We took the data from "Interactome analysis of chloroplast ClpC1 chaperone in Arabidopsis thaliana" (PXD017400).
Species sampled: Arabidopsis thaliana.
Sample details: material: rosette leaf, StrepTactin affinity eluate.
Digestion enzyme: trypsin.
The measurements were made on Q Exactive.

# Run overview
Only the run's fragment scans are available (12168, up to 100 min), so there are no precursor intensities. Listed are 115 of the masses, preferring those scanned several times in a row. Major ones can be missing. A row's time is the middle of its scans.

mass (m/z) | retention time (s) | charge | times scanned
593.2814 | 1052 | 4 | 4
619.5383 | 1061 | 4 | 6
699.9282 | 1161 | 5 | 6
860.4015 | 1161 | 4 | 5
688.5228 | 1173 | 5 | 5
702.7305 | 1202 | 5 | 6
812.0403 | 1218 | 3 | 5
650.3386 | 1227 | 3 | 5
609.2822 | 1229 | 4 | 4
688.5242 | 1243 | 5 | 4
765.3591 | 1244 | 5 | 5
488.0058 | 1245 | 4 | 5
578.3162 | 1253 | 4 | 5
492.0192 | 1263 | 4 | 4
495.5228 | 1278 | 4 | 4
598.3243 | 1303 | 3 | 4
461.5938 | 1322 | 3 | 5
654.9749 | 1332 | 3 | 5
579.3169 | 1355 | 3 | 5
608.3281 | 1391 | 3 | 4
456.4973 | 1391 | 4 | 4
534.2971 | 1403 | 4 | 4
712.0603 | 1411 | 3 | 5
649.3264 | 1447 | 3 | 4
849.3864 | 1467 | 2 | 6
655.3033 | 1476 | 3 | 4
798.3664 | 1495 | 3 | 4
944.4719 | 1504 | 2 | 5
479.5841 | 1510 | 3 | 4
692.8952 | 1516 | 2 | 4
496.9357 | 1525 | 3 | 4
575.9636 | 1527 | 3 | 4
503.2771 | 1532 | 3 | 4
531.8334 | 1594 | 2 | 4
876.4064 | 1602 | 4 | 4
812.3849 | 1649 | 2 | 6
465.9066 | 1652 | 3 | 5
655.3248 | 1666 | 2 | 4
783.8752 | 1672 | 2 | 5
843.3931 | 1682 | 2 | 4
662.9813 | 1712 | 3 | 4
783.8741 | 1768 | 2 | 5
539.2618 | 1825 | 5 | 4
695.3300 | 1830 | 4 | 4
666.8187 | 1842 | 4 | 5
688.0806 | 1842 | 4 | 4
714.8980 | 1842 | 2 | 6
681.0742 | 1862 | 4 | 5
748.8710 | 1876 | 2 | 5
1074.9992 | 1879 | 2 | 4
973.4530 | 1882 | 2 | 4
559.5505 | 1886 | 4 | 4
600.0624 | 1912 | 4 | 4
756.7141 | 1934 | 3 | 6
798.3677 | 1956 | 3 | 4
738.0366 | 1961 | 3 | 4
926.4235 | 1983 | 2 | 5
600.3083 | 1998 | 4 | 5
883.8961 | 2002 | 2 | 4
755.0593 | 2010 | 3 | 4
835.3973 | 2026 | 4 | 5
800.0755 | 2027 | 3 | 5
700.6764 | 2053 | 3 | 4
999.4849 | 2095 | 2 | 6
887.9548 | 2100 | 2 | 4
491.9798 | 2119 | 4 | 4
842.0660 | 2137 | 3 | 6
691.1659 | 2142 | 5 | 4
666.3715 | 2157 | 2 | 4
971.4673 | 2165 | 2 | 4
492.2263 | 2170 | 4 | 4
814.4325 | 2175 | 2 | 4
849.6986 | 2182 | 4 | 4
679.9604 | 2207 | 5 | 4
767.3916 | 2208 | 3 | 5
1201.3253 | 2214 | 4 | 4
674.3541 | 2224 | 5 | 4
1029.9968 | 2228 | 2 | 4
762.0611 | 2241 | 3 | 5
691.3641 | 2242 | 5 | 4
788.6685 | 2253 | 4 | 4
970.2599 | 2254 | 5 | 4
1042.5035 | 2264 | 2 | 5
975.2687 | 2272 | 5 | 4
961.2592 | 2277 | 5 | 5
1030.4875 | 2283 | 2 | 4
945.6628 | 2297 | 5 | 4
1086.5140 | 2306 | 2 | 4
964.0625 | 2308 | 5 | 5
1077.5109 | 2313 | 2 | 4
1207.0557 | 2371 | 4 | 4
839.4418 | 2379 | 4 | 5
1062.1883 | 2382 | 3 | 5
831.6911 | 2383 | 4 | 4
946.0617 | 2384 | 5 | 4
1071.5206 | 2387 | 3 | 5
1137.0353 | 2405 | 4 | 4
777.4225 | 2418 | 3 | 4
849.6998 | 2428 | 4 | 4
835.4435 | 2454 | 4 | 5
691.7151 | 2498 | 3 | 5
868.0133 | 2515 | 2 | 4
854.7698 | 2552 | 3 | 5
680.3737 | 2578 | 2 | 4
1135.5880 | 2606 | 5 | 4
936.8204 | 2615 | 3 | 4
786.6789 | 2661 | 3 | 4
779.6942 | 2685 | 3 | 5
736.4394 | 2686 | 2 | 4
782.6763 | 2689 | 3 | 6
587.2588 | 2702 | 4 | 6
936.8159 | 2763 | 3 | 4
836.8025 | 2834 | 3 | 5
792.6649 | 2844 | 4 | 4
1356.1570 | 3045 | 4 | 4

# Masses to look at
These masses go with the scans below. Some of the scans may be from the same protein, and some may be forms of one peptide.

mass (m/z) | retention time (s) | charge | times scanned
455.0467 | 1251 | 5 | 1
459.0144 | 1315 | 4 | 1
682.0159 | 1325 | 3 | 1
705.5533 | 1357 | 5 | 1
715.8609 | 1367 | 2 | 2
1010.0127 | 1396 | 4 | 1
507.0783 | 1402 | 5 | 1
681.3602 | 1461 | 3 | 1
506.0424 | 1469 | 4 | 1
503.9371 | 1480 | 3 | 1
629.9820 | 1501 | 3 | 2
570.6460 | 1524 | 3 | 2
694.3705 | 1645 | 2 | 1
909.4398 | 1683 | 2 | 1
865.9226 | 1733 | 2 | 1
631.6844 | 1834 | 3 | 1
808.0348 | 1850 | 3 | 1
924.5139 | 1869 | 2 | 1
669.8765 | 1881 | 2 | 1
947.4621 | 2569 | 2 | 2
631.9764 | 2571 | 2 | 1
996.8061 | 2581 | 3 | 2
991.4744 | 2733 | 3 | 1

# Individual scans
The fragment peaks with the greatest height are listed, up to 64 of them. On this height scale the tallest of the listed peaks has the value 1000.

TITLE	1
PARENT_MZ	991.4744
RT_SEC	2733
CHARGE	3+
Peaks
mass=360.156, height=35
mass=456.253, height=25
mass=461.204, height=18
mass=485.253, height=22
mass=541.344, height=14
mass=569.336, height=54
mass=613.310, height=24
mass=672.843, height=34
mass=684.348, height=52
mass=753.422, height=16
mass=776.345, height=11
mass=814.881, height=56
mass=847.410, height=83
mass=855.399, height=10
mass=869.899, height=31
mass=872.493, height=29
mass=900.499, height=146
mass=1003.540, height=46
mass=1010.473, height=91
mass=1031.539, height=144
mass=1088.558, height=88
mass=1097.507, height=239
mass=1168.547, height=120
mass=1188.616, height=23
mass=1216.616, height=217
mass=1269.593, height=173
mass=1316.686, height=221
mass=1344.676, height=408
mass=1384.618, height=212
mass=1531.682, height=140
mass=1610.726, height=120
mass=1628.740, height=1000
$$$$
ID: DALRLPSFMGQQPFDTASYYAQFYR (99%)
Source protein: Flocculation protein (DUF1296) (At3g07660, Q0WUY5)
Assignments: int PFD (360.156); b4 (456.253); int PFDT (461.204); y3 (485.253); a5 (541.344); b5 (569.336); y4 (613.310); b12++ (672.843); y5 (684.348); b7 (753.422); y13++ (814.881); y6 (847.410); y14-H2O++ (869.899); b8 (900.499); a9 (1003.540); y7 (1010.473); b9 (1031.539); b10 (1088.558); y8 (1097.507); y9 (1168.547); a11 (1188.616); b11 (1216.616); y10 (1269.593); a12 (1316.686); b12 (1344.676); y11 (1384.618); y12 (1531.682); y13-H2O (1610.726); y13 (1628.740)

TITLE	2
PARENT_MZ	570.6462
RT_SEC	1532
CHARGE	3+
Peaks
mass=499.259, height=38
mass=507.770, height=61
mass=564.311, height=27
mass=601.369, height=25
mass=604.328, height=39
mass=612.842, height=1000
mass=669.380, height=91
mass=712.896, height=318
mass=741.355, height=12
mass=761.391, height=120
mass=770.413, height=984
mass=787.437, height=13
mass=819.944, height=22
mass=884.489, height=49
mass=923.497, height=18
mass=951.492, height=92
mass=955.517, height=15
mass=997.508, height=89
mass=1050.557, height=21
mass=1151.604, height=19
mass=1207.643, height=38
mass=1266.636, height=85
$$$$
ID: AVDSLPLPRPSSSEVR (99%)
Source protein: Flocculation protein (DUF1296) (At3g07660, Q0WUY5)
Assignments: y9-NH3++ (499.259); y9++ (507.770); y10++ (564.311); y11-NH3++ (604.328); y11++ (612.842); y12++ (669.380); y13++ (712.896); y14++ (770.413); y15++ (819.944); y9-NH3 (997.508); y11-NH3 (1207.643)

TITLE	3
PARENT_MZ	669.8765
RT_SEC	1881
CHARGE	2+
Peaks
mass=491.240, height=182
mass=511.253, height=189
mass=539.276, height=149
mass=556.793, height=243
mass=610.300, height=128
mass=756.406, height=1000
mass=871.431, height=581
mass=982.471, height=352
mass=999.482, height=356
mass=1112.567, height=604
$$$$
ID: LLLQDPFHEVK (90%)
Source protein: Flocculation protein (DUF1296) (At3g07660, Q0WUY5)
Assignments: y8-H2O++ (491.240); y9++ (556.793); int PFHEV (610.300); y6 (756.406); y7 (871.431); y8-NH3 (982.471); y8 (999.482); y9 (1112.567)

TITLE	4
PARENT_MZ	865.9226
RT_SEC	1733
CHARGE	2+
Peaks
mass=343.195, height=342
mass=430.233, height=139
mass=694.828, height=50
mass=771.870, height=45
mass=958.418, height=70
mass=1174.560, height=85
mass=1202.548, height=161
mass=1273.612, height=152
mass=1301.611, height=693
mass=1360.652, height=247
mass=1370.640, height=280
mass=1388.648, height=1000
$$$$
ID: SGPDSDGRVSPFVSPGVA (90%)
Source protein: Flocculation protein (DUF1296) (At3g07660, Q0WUY5)
Assignments: y4 (343.195); y5 (430.233); b14++ (694.828); b16++ (771.870); b10 (958.418); a12 (1174.560); b12 (1202.548); b13 (1301.611); a14 (1360.652); b14-H2O (1370.640); b14 (1388.648)

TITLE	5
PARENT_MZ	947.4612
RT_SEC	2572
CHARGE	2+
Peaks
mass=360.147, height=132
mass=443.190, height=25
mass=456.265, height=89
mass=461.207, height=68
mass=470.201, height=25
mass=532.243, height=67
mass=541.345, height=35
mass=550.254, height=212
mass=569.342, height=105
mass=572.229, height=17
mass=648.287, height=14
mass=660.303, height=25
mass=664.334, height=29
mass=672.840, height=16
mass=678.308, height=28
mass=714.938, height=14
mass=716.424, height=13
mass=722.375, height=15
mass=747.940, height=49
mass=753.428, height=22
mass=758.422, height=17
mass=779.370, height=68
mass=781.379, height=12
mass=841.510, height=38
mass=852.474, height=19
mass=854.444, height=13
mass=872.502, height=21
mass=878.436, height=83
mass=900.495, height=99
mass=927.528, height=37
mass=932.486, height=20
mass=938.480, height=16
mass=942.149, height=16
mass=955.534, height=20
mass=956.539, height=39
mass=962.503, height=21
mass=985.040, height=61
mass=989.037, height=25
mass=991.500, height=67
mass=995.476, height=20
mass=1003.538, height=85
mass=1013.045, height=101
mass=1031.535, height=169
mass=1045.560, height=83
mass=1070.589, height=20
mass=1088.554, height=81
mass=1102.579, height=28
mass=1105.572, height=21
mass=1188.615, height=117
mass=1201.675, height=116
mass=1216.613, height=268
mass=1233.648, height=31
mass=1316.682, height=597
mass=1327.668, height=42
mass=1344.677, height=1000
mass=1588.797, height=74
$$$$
Against scan 1, the neutral mass is about 1078.49 Da lighter. The peaks in common include scan 1's b5, b7, b8, b9, b10, b11, b12 and b12++. Moved by the same mass: that scan's y13 to 550.254 (y5 here).
ID: DALRLPSFMGQQPFDTA (99%)
Source protein: Flocculation protein (DUF1296) (At3g07660, Q0WUY5)
Assignments: int PFDT (461.207); y5-H2O (532.243); a5 (541.345); y5 (550.254); b5 (569.342); y6-H2O (660.303); b12-NH3++ (664.334); b12++ (672.840); y6 (678.308); b7 (753.428); y15++ (854.444); a8 (872.502); b8 (900.495); a9 (1003.538); b9 (1031.535); b10 (1088.554); a11 (1188.615); b11 (1216.613); a12 (1316.682); b12-NH3 (1327.668); b12 (1344.677); b14 (1588.797)

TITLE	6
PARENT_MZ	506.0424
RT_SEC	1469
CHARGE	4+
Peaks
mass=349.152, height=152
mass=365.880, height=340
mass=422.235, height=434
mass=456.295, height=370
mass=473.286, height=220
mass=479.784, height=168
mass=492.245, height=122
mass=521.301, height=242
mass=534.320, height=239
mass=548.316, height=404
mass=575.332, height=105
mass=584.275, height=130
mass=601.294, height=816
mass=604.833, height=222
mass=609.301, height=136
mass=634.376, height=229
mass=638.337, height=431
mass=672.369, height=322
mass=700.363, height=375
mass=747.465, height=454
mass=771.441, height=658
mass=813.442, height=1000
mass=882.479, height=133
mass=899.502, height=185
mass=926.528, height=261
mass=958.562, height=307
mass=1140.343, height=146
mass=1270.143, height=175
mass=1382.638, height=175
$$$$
ID: RQHVIIPNHILVPEAER (99%)
Source protein: Flocculation protein (DUF1296) (At3g07660, Q0WUY5)
Assignments: b9+++ (365.880); b8++ (479.784); b4 (521.301); b9++ (548.316); int PNHIL (575.332); y5-NH3 (584.275); y5 (601.294); b5 (634.376); y6 (700.363); b6 (747.465); y7 (813.442); y8 (926.528); b8 (958.562)

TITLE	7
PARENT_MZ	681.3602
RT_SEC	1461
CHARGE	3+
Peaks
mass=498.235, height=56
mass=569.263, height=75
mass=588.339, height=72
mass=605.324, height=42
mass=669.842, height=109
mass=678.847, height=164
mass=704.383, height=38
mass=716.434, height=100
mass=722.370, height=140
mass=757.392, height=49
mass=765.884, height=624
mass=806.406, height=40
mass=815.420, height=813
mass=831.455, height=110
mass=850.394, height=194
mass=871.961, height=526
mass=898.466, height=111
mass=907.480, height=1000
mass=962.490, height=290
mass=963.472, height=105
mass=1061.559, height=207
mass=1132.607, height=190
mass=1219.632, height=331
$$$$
ID: DIALVSSHSAVMDKSTVGPK (99%)
Source protein: Flocculation protein (DUF1296) (At3g07660, Q0WUY5)
Assignments: y6 (588.339); y18+++ (605.324); y13-H2O++ (669.842); y13++ (678.847); y7 (716.434); y14++ (722.370); y15++ (765.884); y16-H2O++ (806.406); y16++ (815.420); y8 (831.455); y17++ (871.961); y18-H2O++ (898.466); y18++ (907.480); y9 (962.490); b10-H2O (963.472); y10 (1061.559); y11 (1132.607); y12 (1219.632)

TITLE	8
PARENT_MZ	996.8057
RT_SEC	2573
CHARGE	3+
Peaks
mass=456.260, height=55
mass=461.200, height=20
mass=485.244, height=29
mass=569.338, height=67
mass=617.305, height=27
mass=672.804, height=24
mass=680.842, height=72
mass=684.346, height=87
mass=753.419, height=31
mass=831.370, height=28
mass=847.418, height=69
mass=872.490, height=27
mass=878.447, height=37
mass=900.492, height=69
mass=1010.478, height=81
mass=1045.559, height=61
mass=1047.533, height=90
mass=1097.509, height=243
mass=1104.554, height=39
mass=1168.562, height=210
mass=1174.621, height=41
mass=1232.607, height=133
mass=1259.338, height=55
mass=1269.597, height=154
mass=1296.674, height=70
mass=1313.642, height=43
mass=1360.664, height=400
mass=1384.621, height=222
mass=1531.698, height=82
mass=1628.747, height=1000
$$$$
Against scan 1, the neutral mass is about 15.99 Da heavier. Shared peaks include scan 1's y6, y7, y8, y9, y10, y11, y12 and y13. Shifted by that mass, divided by the ion's charge: scan 1's b9 to 1047.533, b10 to 1104.554, b11 to 1232.607, b12 to 1360.664, b12++ to 680.842.
ID: DALRLPSFM[Oxidation]GQQPFDTASYYAQFYR (99%)
Source protein: Flocculation protein (DUF1296) (At3g07660, Q0WUY5)
Assignments: b4 (456.260); y3 (485.244); b5 (569.338); b12++ (680.842); y5 (684.346); b7 (753.419); y6 (847.418); b8 (900.492); y7 (1010.478); b9 (1047.533); y8 (1097.509); b10 (1104.554); y9 (1168.562); b11 (1232.607); y10 (1269.597); b12-CH4SO (1296.674); b12 (1360.664); y11 (1384.621); y12 (1531.698); y13 (1628.747)

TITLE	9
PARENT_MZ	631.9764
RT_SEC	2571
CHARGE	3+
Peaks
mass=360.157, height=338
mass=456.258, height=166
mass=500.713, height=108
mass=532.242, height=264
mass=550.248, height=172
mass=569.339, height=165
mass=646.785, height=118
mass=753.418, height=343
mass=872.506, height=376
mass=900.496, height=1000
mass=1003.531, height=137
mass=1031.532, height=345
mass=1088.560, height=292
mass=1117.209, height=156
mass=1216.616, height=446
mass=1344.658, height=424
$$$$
The same neutral mass as scan 5, at another charge and at about the same time. The peaks in common include scan 5's b5, b7, b8, b9, b10, b11, b12 and y5.
ID: DALRLPSFMGQQPFDTA (99%)
Source protein: Flocculation protein (DUF1296) (At3g07660, Q0WUY5)
Assignments: int PFD (360.157); b4 (456.258); y5-H2O (532.242); y5 (550.248); b5 (569.339); b7 (753.418); b8 (900.496); a9 (1003.531); b9 (1031.532); b10 (1088.560); b11 (1216.616); b12 (1344.658)

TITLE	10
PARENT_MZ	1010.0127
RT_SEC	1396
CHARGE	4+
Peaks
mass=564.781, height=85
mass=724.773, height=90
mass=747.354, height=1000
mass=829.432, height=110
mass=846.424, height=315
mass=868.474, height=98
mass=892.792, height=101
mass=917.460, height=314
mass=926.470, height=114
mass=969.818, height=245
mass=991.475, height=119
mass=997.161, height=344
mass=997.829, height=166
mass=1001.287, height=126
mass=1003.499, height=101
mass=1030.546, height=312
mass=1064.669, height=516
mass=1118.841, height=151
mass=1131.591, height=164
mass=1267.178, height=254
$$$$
ID: GAGSIKEWKPKPVVNHNTTQGSGASSTGETLAVPTEASDK (60%); or something else (40%)
Source protein: Flocculation protein (DUF1296) (At3g07660, Q0WUY5), if the peptide is right
Assignments: y7 (747.354); y8 (846.424); y9 (917.460); b28+++ (926.470); y10 (1030.546); y11 (1131.591)

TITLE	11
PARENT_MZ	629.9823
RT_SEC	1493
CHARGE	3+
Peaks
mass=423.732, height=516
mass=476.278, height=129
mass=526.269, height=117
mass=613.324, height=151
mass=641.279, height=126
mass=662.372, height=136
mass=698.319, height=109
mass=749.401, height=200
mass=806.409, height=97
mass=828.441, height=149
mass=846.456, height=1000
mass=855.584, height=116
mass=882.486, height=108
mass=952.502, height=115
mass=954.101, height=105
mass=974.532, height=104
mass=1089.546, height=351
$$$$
ID: SSVPSNNIDGAPSSVELSK (90%)
Source protein: Flocculation protein (DUF1296) (At3g07660, Q0WUY5)
Assignments: y8++ (423.732); y4 (476.278); int PSSVEL (613.324); y6 (662.372); y7 (749.401); y8-H2O (828.441); y8 (846.456); y11 (1089.546)

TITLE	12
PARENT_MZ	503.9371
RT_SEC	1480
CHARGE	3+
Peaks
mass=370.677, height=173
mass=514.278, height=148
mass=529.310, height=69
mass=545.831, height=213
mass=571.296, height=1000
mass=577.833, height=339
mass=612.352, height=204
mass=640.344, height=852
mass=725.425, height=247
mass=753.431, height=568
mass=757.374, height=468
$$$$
ID: RIPSGELWGGNPAR (90%)
Source protein: Gamma carbonic anhydrase-like 1, mitochondrial (GAMMACAL1, Q9FMV1) (or a close relative)
Assignments: y7-NH3++ (370.677); y5 (514.278); y6 (571.296); a6 (612.352); b6 (640.344); b7 (753.431); y7 (757.374)

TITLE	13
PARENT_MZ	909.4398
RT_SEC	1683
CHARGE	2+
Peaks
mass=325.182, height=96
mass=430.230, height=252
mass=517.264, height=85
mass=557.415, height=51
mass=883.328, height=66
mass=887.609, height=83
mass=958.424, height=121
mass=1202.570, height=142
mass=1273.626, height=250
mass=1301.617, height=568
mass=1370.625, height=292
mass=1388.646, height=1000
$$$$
Relative to scan 4, this peptide measures about 87.03 Da heavier. Shared peaks include scan 4's b10, b13 and b14. Shifted by that mass: that scan's y4 to 430.230 (y5 here), y5 to 517.264 (y6 here).
ID: SGPDSDGRVSPFVSPGVAS (60%); or something else (40%)
Source protein: Flocculation protein (DUF1296) (At3g07660, Q0WUY5), if the peptide is right
Assignments: y5 (430.230); y6 (517.264); b10 (958.424); a13 (1273.626); b13 (1301.617); b14-H2O (1370.625); b14 (1388.646)

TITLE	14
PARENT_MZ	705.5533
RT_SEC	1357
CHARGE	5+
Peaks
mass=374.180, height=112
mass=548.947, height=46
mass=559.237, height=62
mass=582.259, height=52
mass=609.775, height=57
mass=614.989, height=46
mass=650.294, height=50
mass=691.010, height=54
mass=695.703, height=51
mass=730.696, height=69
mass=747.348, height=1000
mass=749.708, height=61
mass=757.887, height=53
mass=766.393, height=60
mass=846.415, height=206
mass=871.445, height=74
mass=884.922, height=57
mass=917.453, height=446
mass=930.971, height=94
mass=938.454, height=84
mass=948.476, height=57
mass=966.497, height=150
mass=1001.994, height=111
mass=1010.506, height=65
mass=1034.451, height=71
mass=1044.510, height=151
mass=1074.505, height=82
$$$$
ID: EWKPKPVVNHNTTQGSGASSTGETLAVPTEASDK (60%); or something else (40%)
Source protein: Flocculation protein (DUF1296) (At3g07660, Q0WUY5), if the peptide is right
Assignments: y7++ (374.180); y6 (650.294); y7 (747.348); b13-NH3++ (757.887); b13++ (766.393); y8 (846.415); y9 (917.453); b17++ (930.971); b18++ (966.497); b20-H2O++ (1044.510)

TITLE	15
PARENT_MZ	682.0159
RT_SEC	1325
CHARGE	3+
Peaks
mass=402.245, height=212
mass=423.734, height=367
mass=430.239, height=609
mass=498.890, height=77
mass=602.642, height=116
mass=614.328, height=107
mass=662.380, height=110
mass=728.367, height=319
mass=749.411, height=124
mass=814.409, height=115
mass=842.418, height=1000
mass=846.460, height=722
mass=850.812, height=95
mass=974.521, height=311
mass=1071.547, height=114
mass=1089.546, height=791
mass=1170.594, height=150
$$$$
Relative to scan 11, this peptide measures about 156.10 Da heavier. The peaks in common include that scan's y6, y7, y8, y8++ and y11.
ID: RSSVPSNNIDGAPSSVELSK (90%)
Source protein: Flocculation protein (DUF1296) (At3g07660, Q0WUY5)
Assignments: a4 (402.245); y8++ (423.734); b4 (430.239); b6 (614.328); y6 (662.380); b7 (728.367); y7 (749.411); b8 (842.418); y8 (846.460); y10 (974.521); y11-H2O (1071.547); y11 (1089.546)

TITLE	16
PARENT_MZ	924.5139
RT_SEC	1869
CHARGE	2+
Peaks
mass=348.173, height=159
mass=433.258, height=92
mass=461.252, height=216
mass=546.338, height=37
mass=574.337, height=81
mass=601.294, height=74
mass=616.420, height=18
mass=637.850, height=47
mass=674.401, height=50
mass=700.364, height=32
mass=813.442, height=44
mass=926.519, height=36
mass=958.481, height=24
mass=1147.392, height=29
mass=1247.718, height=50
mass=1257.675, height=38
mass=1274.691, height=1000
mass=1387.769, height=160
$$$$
Relative to scan 6, this peptide measures about 173.13 Da lighter. Recurring here: that scan's y5, y6, y7 and y8. Shifted by that mass: that scan's b4 to 348.173 (b3 here), b5 to 461.252 (b4 here), b6 to 574.337 (b5 here).
ID: [Gln->pyro-Glu]-QHVIIPNHILVPEAER (90%)
Source protein: Flocculation protein (DUF1296) (At3g07660, Q0WUY5)
Assignments: b3 (348.173); a4 (433.258); b4 (461.252); a5 (546.338); b5 (574.337); y5 (601.294); y11++ (637.850); int PNHILV (674.401); y6 (700.364); y7 (813.442); y8 (926.519); b11 (1247.718); y11-NH3 (1257.675); y11 (1274.691); y12 (1387.769)

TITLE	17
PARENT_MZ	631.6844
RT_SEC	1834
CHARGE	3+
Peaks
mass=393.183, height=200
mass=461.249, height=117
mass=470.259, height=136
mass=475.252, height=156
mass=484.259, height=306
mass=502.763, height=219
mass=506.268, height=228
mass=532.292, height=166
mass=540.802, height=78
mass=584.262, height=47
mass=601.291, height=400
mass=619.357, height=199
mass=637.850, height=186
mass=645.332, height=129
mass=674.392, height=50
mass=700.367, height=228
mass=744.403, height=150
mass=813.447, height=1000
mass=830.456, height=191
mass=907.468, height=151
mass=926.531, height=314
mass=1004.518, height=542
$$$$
Against scan 16, the neutral mass is about 45.02 Da heavier. Recurring here: that scan's y5, y6, y7, y8 and y11++. Shifted by that mass: that scan's b3 to 393.183, b4 to 506.268, b5 to 619.357.
ID: [Formyl]-QHVIIPNHILVPEAER (85%); or something else (15%)
Source protein: Flocculation protein (DUF1296) (At3g07660, Q0WUY5)
Assignments: b3 (393.183); b8-H2O++ (475.252); b8++ (484.259); b4 (506.268); y9++ (532.292); b9++ (540.802); y5-NH3 (584.262); y5 (601.291); b5 (619.357); y11++ (637.850); y6 (700.367); y7 (813.447); b7 (830.456); y8 (926.531)

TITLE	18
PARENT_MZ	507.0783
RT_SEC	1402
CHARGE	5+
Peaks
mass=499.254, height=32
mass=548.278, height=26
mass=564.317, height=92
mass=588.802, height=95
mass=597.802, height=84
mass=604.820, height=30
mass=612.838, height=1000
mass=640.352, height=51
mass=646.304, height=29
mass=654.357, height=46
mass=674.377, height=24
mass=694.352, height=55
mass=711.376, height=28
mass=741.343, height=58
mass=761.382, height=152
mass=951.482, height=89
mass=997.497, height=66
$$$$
ID: VVHTEQKAVDSLPLPRPSSSEVR (60%); or something else (40%)
Source protein: Flocculation protein (DUF1296) (At3g07660, Q0WUY5), if the peptide is right
Assignments: y9-NH3++ (499.254); b5-H2O (548.278); y10++ (564.317); b11-H2O++ (588.802); b11++ (597.802); y11++ (612.838); y6-H2O (646.304); b12++ (654.357); b6 (694.352); y7 (761.382); y9-NH3 (997.497)

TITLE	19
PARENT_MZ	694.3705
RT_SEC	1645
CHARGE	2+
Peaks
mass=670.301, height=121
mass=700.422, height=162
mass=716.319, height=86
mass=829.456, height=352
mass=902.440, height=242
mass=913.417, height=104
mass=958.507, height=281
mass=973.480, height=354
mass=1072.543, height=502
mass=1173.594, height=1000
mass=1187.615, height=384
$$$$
ID: TLTNEETLEIPK (99%)
Source protein: Gamma carbonic anhydrase-like 1, mitochondrial (GAMMACAL1, Q9FMV1) (or a close relative)
Assignments: b6-H2O (670.301); y6 (700.422); y7 (829.456); b8 (902.440); y8 (958.507); y9 (1072.543); y10 (1173.594)

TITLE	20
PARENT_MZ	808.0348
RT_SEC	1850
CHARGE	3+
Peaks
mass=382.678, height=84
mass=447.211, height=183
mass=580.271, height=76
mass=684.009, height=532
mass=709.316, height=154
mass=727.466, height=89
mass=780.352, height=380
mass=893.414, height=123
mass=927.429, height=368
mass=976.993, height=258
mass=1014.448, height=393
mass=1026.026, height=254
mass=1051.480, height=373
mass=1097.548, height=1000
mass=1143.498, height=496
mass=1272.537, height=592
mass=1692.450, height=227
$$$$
ID: SAPLSHNSQEVEESFAEEEFR (90%)
Source protein: Flocculation protein (DUF1296) (At3g07660, Q0WUY5)
Assignments: y4 (580.271); y5 (709.316); y6 (780.352); y7 (927.429); y8 (1014.448); b10 (1051.480); y9 (1143.498); y10 (1272.537)

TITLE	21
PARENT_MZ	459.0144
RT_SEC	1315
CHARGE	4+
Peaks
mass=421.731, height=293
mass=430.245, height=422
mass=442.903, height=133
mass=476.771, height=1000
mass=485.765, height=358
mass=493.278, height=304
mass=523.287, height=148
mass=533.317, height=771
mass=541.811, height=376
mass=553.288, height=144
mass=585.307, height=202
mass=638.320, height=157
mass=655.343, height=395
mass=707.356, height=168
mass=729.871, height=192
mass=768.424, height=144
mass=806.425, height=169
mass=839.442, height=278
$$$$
ID: DLKPSNLLINHRGEVK (90%)
Source protein: Mitogen-activated protein kinase kinase 2 (MKK2, Q9S7U9) (or a close relative)
Assignments: y8++ (476.771); b5-H2O (523.287); y9++ (533.317); b6-NH3 (638.320); b6 (655.343); b7 (768.424); y7 (839.442)

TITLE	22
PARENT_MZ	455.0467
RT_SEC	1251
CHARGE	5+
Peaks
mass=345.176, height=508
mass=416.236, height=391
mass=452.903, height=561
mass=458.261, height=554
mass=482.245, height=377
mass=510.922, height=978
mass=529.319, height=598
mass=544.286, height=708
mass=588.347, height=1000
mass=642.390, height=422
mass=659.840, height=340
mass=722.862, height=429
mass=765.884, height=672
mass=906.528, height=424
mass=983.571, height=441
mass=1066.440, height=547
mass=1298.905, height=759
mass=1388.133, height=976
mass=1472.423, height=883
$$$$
ID: TKDIALVSSHSAVMDKSTVGPK (90%)
Source protein: Flocculation protein (DUF1296) (At3g07660, Q0WUY5)
Assignments: b3 (345.176); y8++ (416.236); y13+++ (452.903); b4 (458.261); y15+++ (510.922); y6 (588.347); b6 (642.390); y15++ (765.884)

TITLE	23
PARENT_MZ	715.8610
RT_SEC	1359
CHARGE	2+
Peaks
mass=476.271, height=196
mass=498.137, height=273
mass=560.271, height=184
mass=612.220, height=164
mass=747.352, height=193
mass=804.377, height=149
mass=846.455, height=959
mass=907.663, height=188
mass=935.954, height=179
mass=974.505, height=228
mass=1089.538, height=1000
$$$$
Against scan 11, this peptide measures about 457.22 Da lighter. Recurring here: scan 11's y4, y8 and y11.
ID: NNIDGAPSSVELSK (90%)
Source protein: Flocculation protein (DUF1296) (At3g07660, Q0WUY5)
Assignments: y4 (476.271); y8 (846.455); y10 (974.505); y11 (1089.538)

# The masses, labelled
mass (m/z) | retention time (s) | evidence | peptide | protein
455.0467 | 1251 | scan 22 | TKDIALVSSHSAVMDKSTVGPK | Flocculation protein (DUF1296) (Q0WUY5)
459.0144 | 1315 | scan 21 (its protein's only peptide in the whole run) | DLKPSNLLINHRGEVK | MKK2 (or a close relative) (rests on one peptide)
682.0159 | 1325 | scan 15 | RSSVPSNNIDGAPSSVELSK | Flocculation protein (DUF1296) (Q0WUY5)
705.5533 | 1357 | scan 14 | EWKPKPVVNHNTTQGSGASSTGETLAVPTEASDK (uncertain) | Flocculation protein (DUF1296) (Q0WUY5), if the peptide is right
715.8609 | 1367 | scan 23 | NNIDGAPSSVELSK | Flocculation protein (DUF1296) (Q0WUY5)
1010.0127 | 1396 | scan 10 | GAGSIKEWKPKPVVNHNTTQGSGASSTGETLAVPTEASDK (uncertain) | Flocculation protein (DUF1296) (Q0WUY5), if the peptide is right
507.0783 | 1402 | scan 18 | VVHTEQKAVDSLPLPRPSSSEVR (uncertain) | Flocculation protein (DUF1296) (Q0WUY5), if the peptide is right
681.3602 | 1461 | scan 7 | DIALVSSHSAVMDKSTVGPK | Flocculation protein (DUF1296) (Q0WUY5)
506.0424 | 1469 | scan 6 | RQHVIIPNHILVPEAER | Flocculation protein (DUF1296) (Q0WUY5)
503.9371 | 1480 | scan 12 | RIPSGELWGGNPAR | GAMMACAL1 (or a close relative)
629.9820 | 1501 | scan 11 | SSVPSNNIDGAPSSVELSK | Flocculation protein (DUF1296) (Q0WUY5)
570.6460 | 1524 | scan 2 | AVDSLPLPRPSSSEVR | Flocculation protein (DUF1296) (Q0WUY5)
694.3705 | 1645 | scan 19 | TLTNEETLEIPK | GAMMACAL1 (or a close relative)
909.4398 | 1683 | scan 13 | SGPDSDGRVSPFVSPGVAS (uncertain) | Flocculation protein (DUF1296) (Q0WUY5), if the peptide is right
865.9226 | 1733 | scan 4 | SGPDSDGRVSPFVSPGVA | Flocculation protein (DUF1296) (Q0WUY5)
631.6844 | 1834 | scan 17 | [Formyl]-QHVIIPNHILVPEAER | Flocculation protein (DUF1296) (Q0WUY5)
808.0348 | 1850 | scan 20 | SAPLSHNSQEVEESFAEEEFR | Flocculation protein (DUF1296) (Q0WUY5)
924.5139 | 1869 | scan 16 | [Gln->pyro-Glu]-QHVIIPNHILVPEAER | Flocculation protein (DUF1296) (Q0WUY5)
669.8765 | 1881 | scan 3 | LLLQDPFHEVK | Flocculation protein (DUF1296) (Q0WUY5)
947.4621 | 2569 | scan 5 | DALRLPSFMGQQPFDTA | Flocculation protein (DUF1296) (Q0WUY5)
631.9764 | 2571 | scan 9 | DALRLPSFMGQQPFDTA | Flocculation protein (DUF1296) (Q0WUY5)
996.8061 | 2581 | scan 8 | DALRLPSFM[Oxidation]GQQPFDTASYYAQFYR | Flocculation protein (DUF1296) (Q0WUY5)
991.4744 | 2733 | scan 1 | DALRLPSFMGQQPFDTASYYAQFYR | Flocculation protein (DUF1296) (Q0WUY5)

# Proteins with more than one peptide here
- Scans 1, 2, 3, 4, 5, 6, 7, 8, 9, 11, 15, 16, 17, 20, 22 and 23: 13 peptides of Flocculation protein (DUF1296) (At3g07660, Q0WUY5). These scans cover residues 52-62, 136-157, 180-199, 215-230, 366-382, 410-430 and 520-562 of its 841 residues. Scans 10, 13, 14 and 18 may belong here too.
- Scans 12 and 19: 2 peptides of Gamma carbonic anhydrase-like 1, mitochondrial (GAMMACAL1, Q9FMV1). These scans cover residues 187-200 and 204-215 of its 252 residues. Each could also come from a close relative.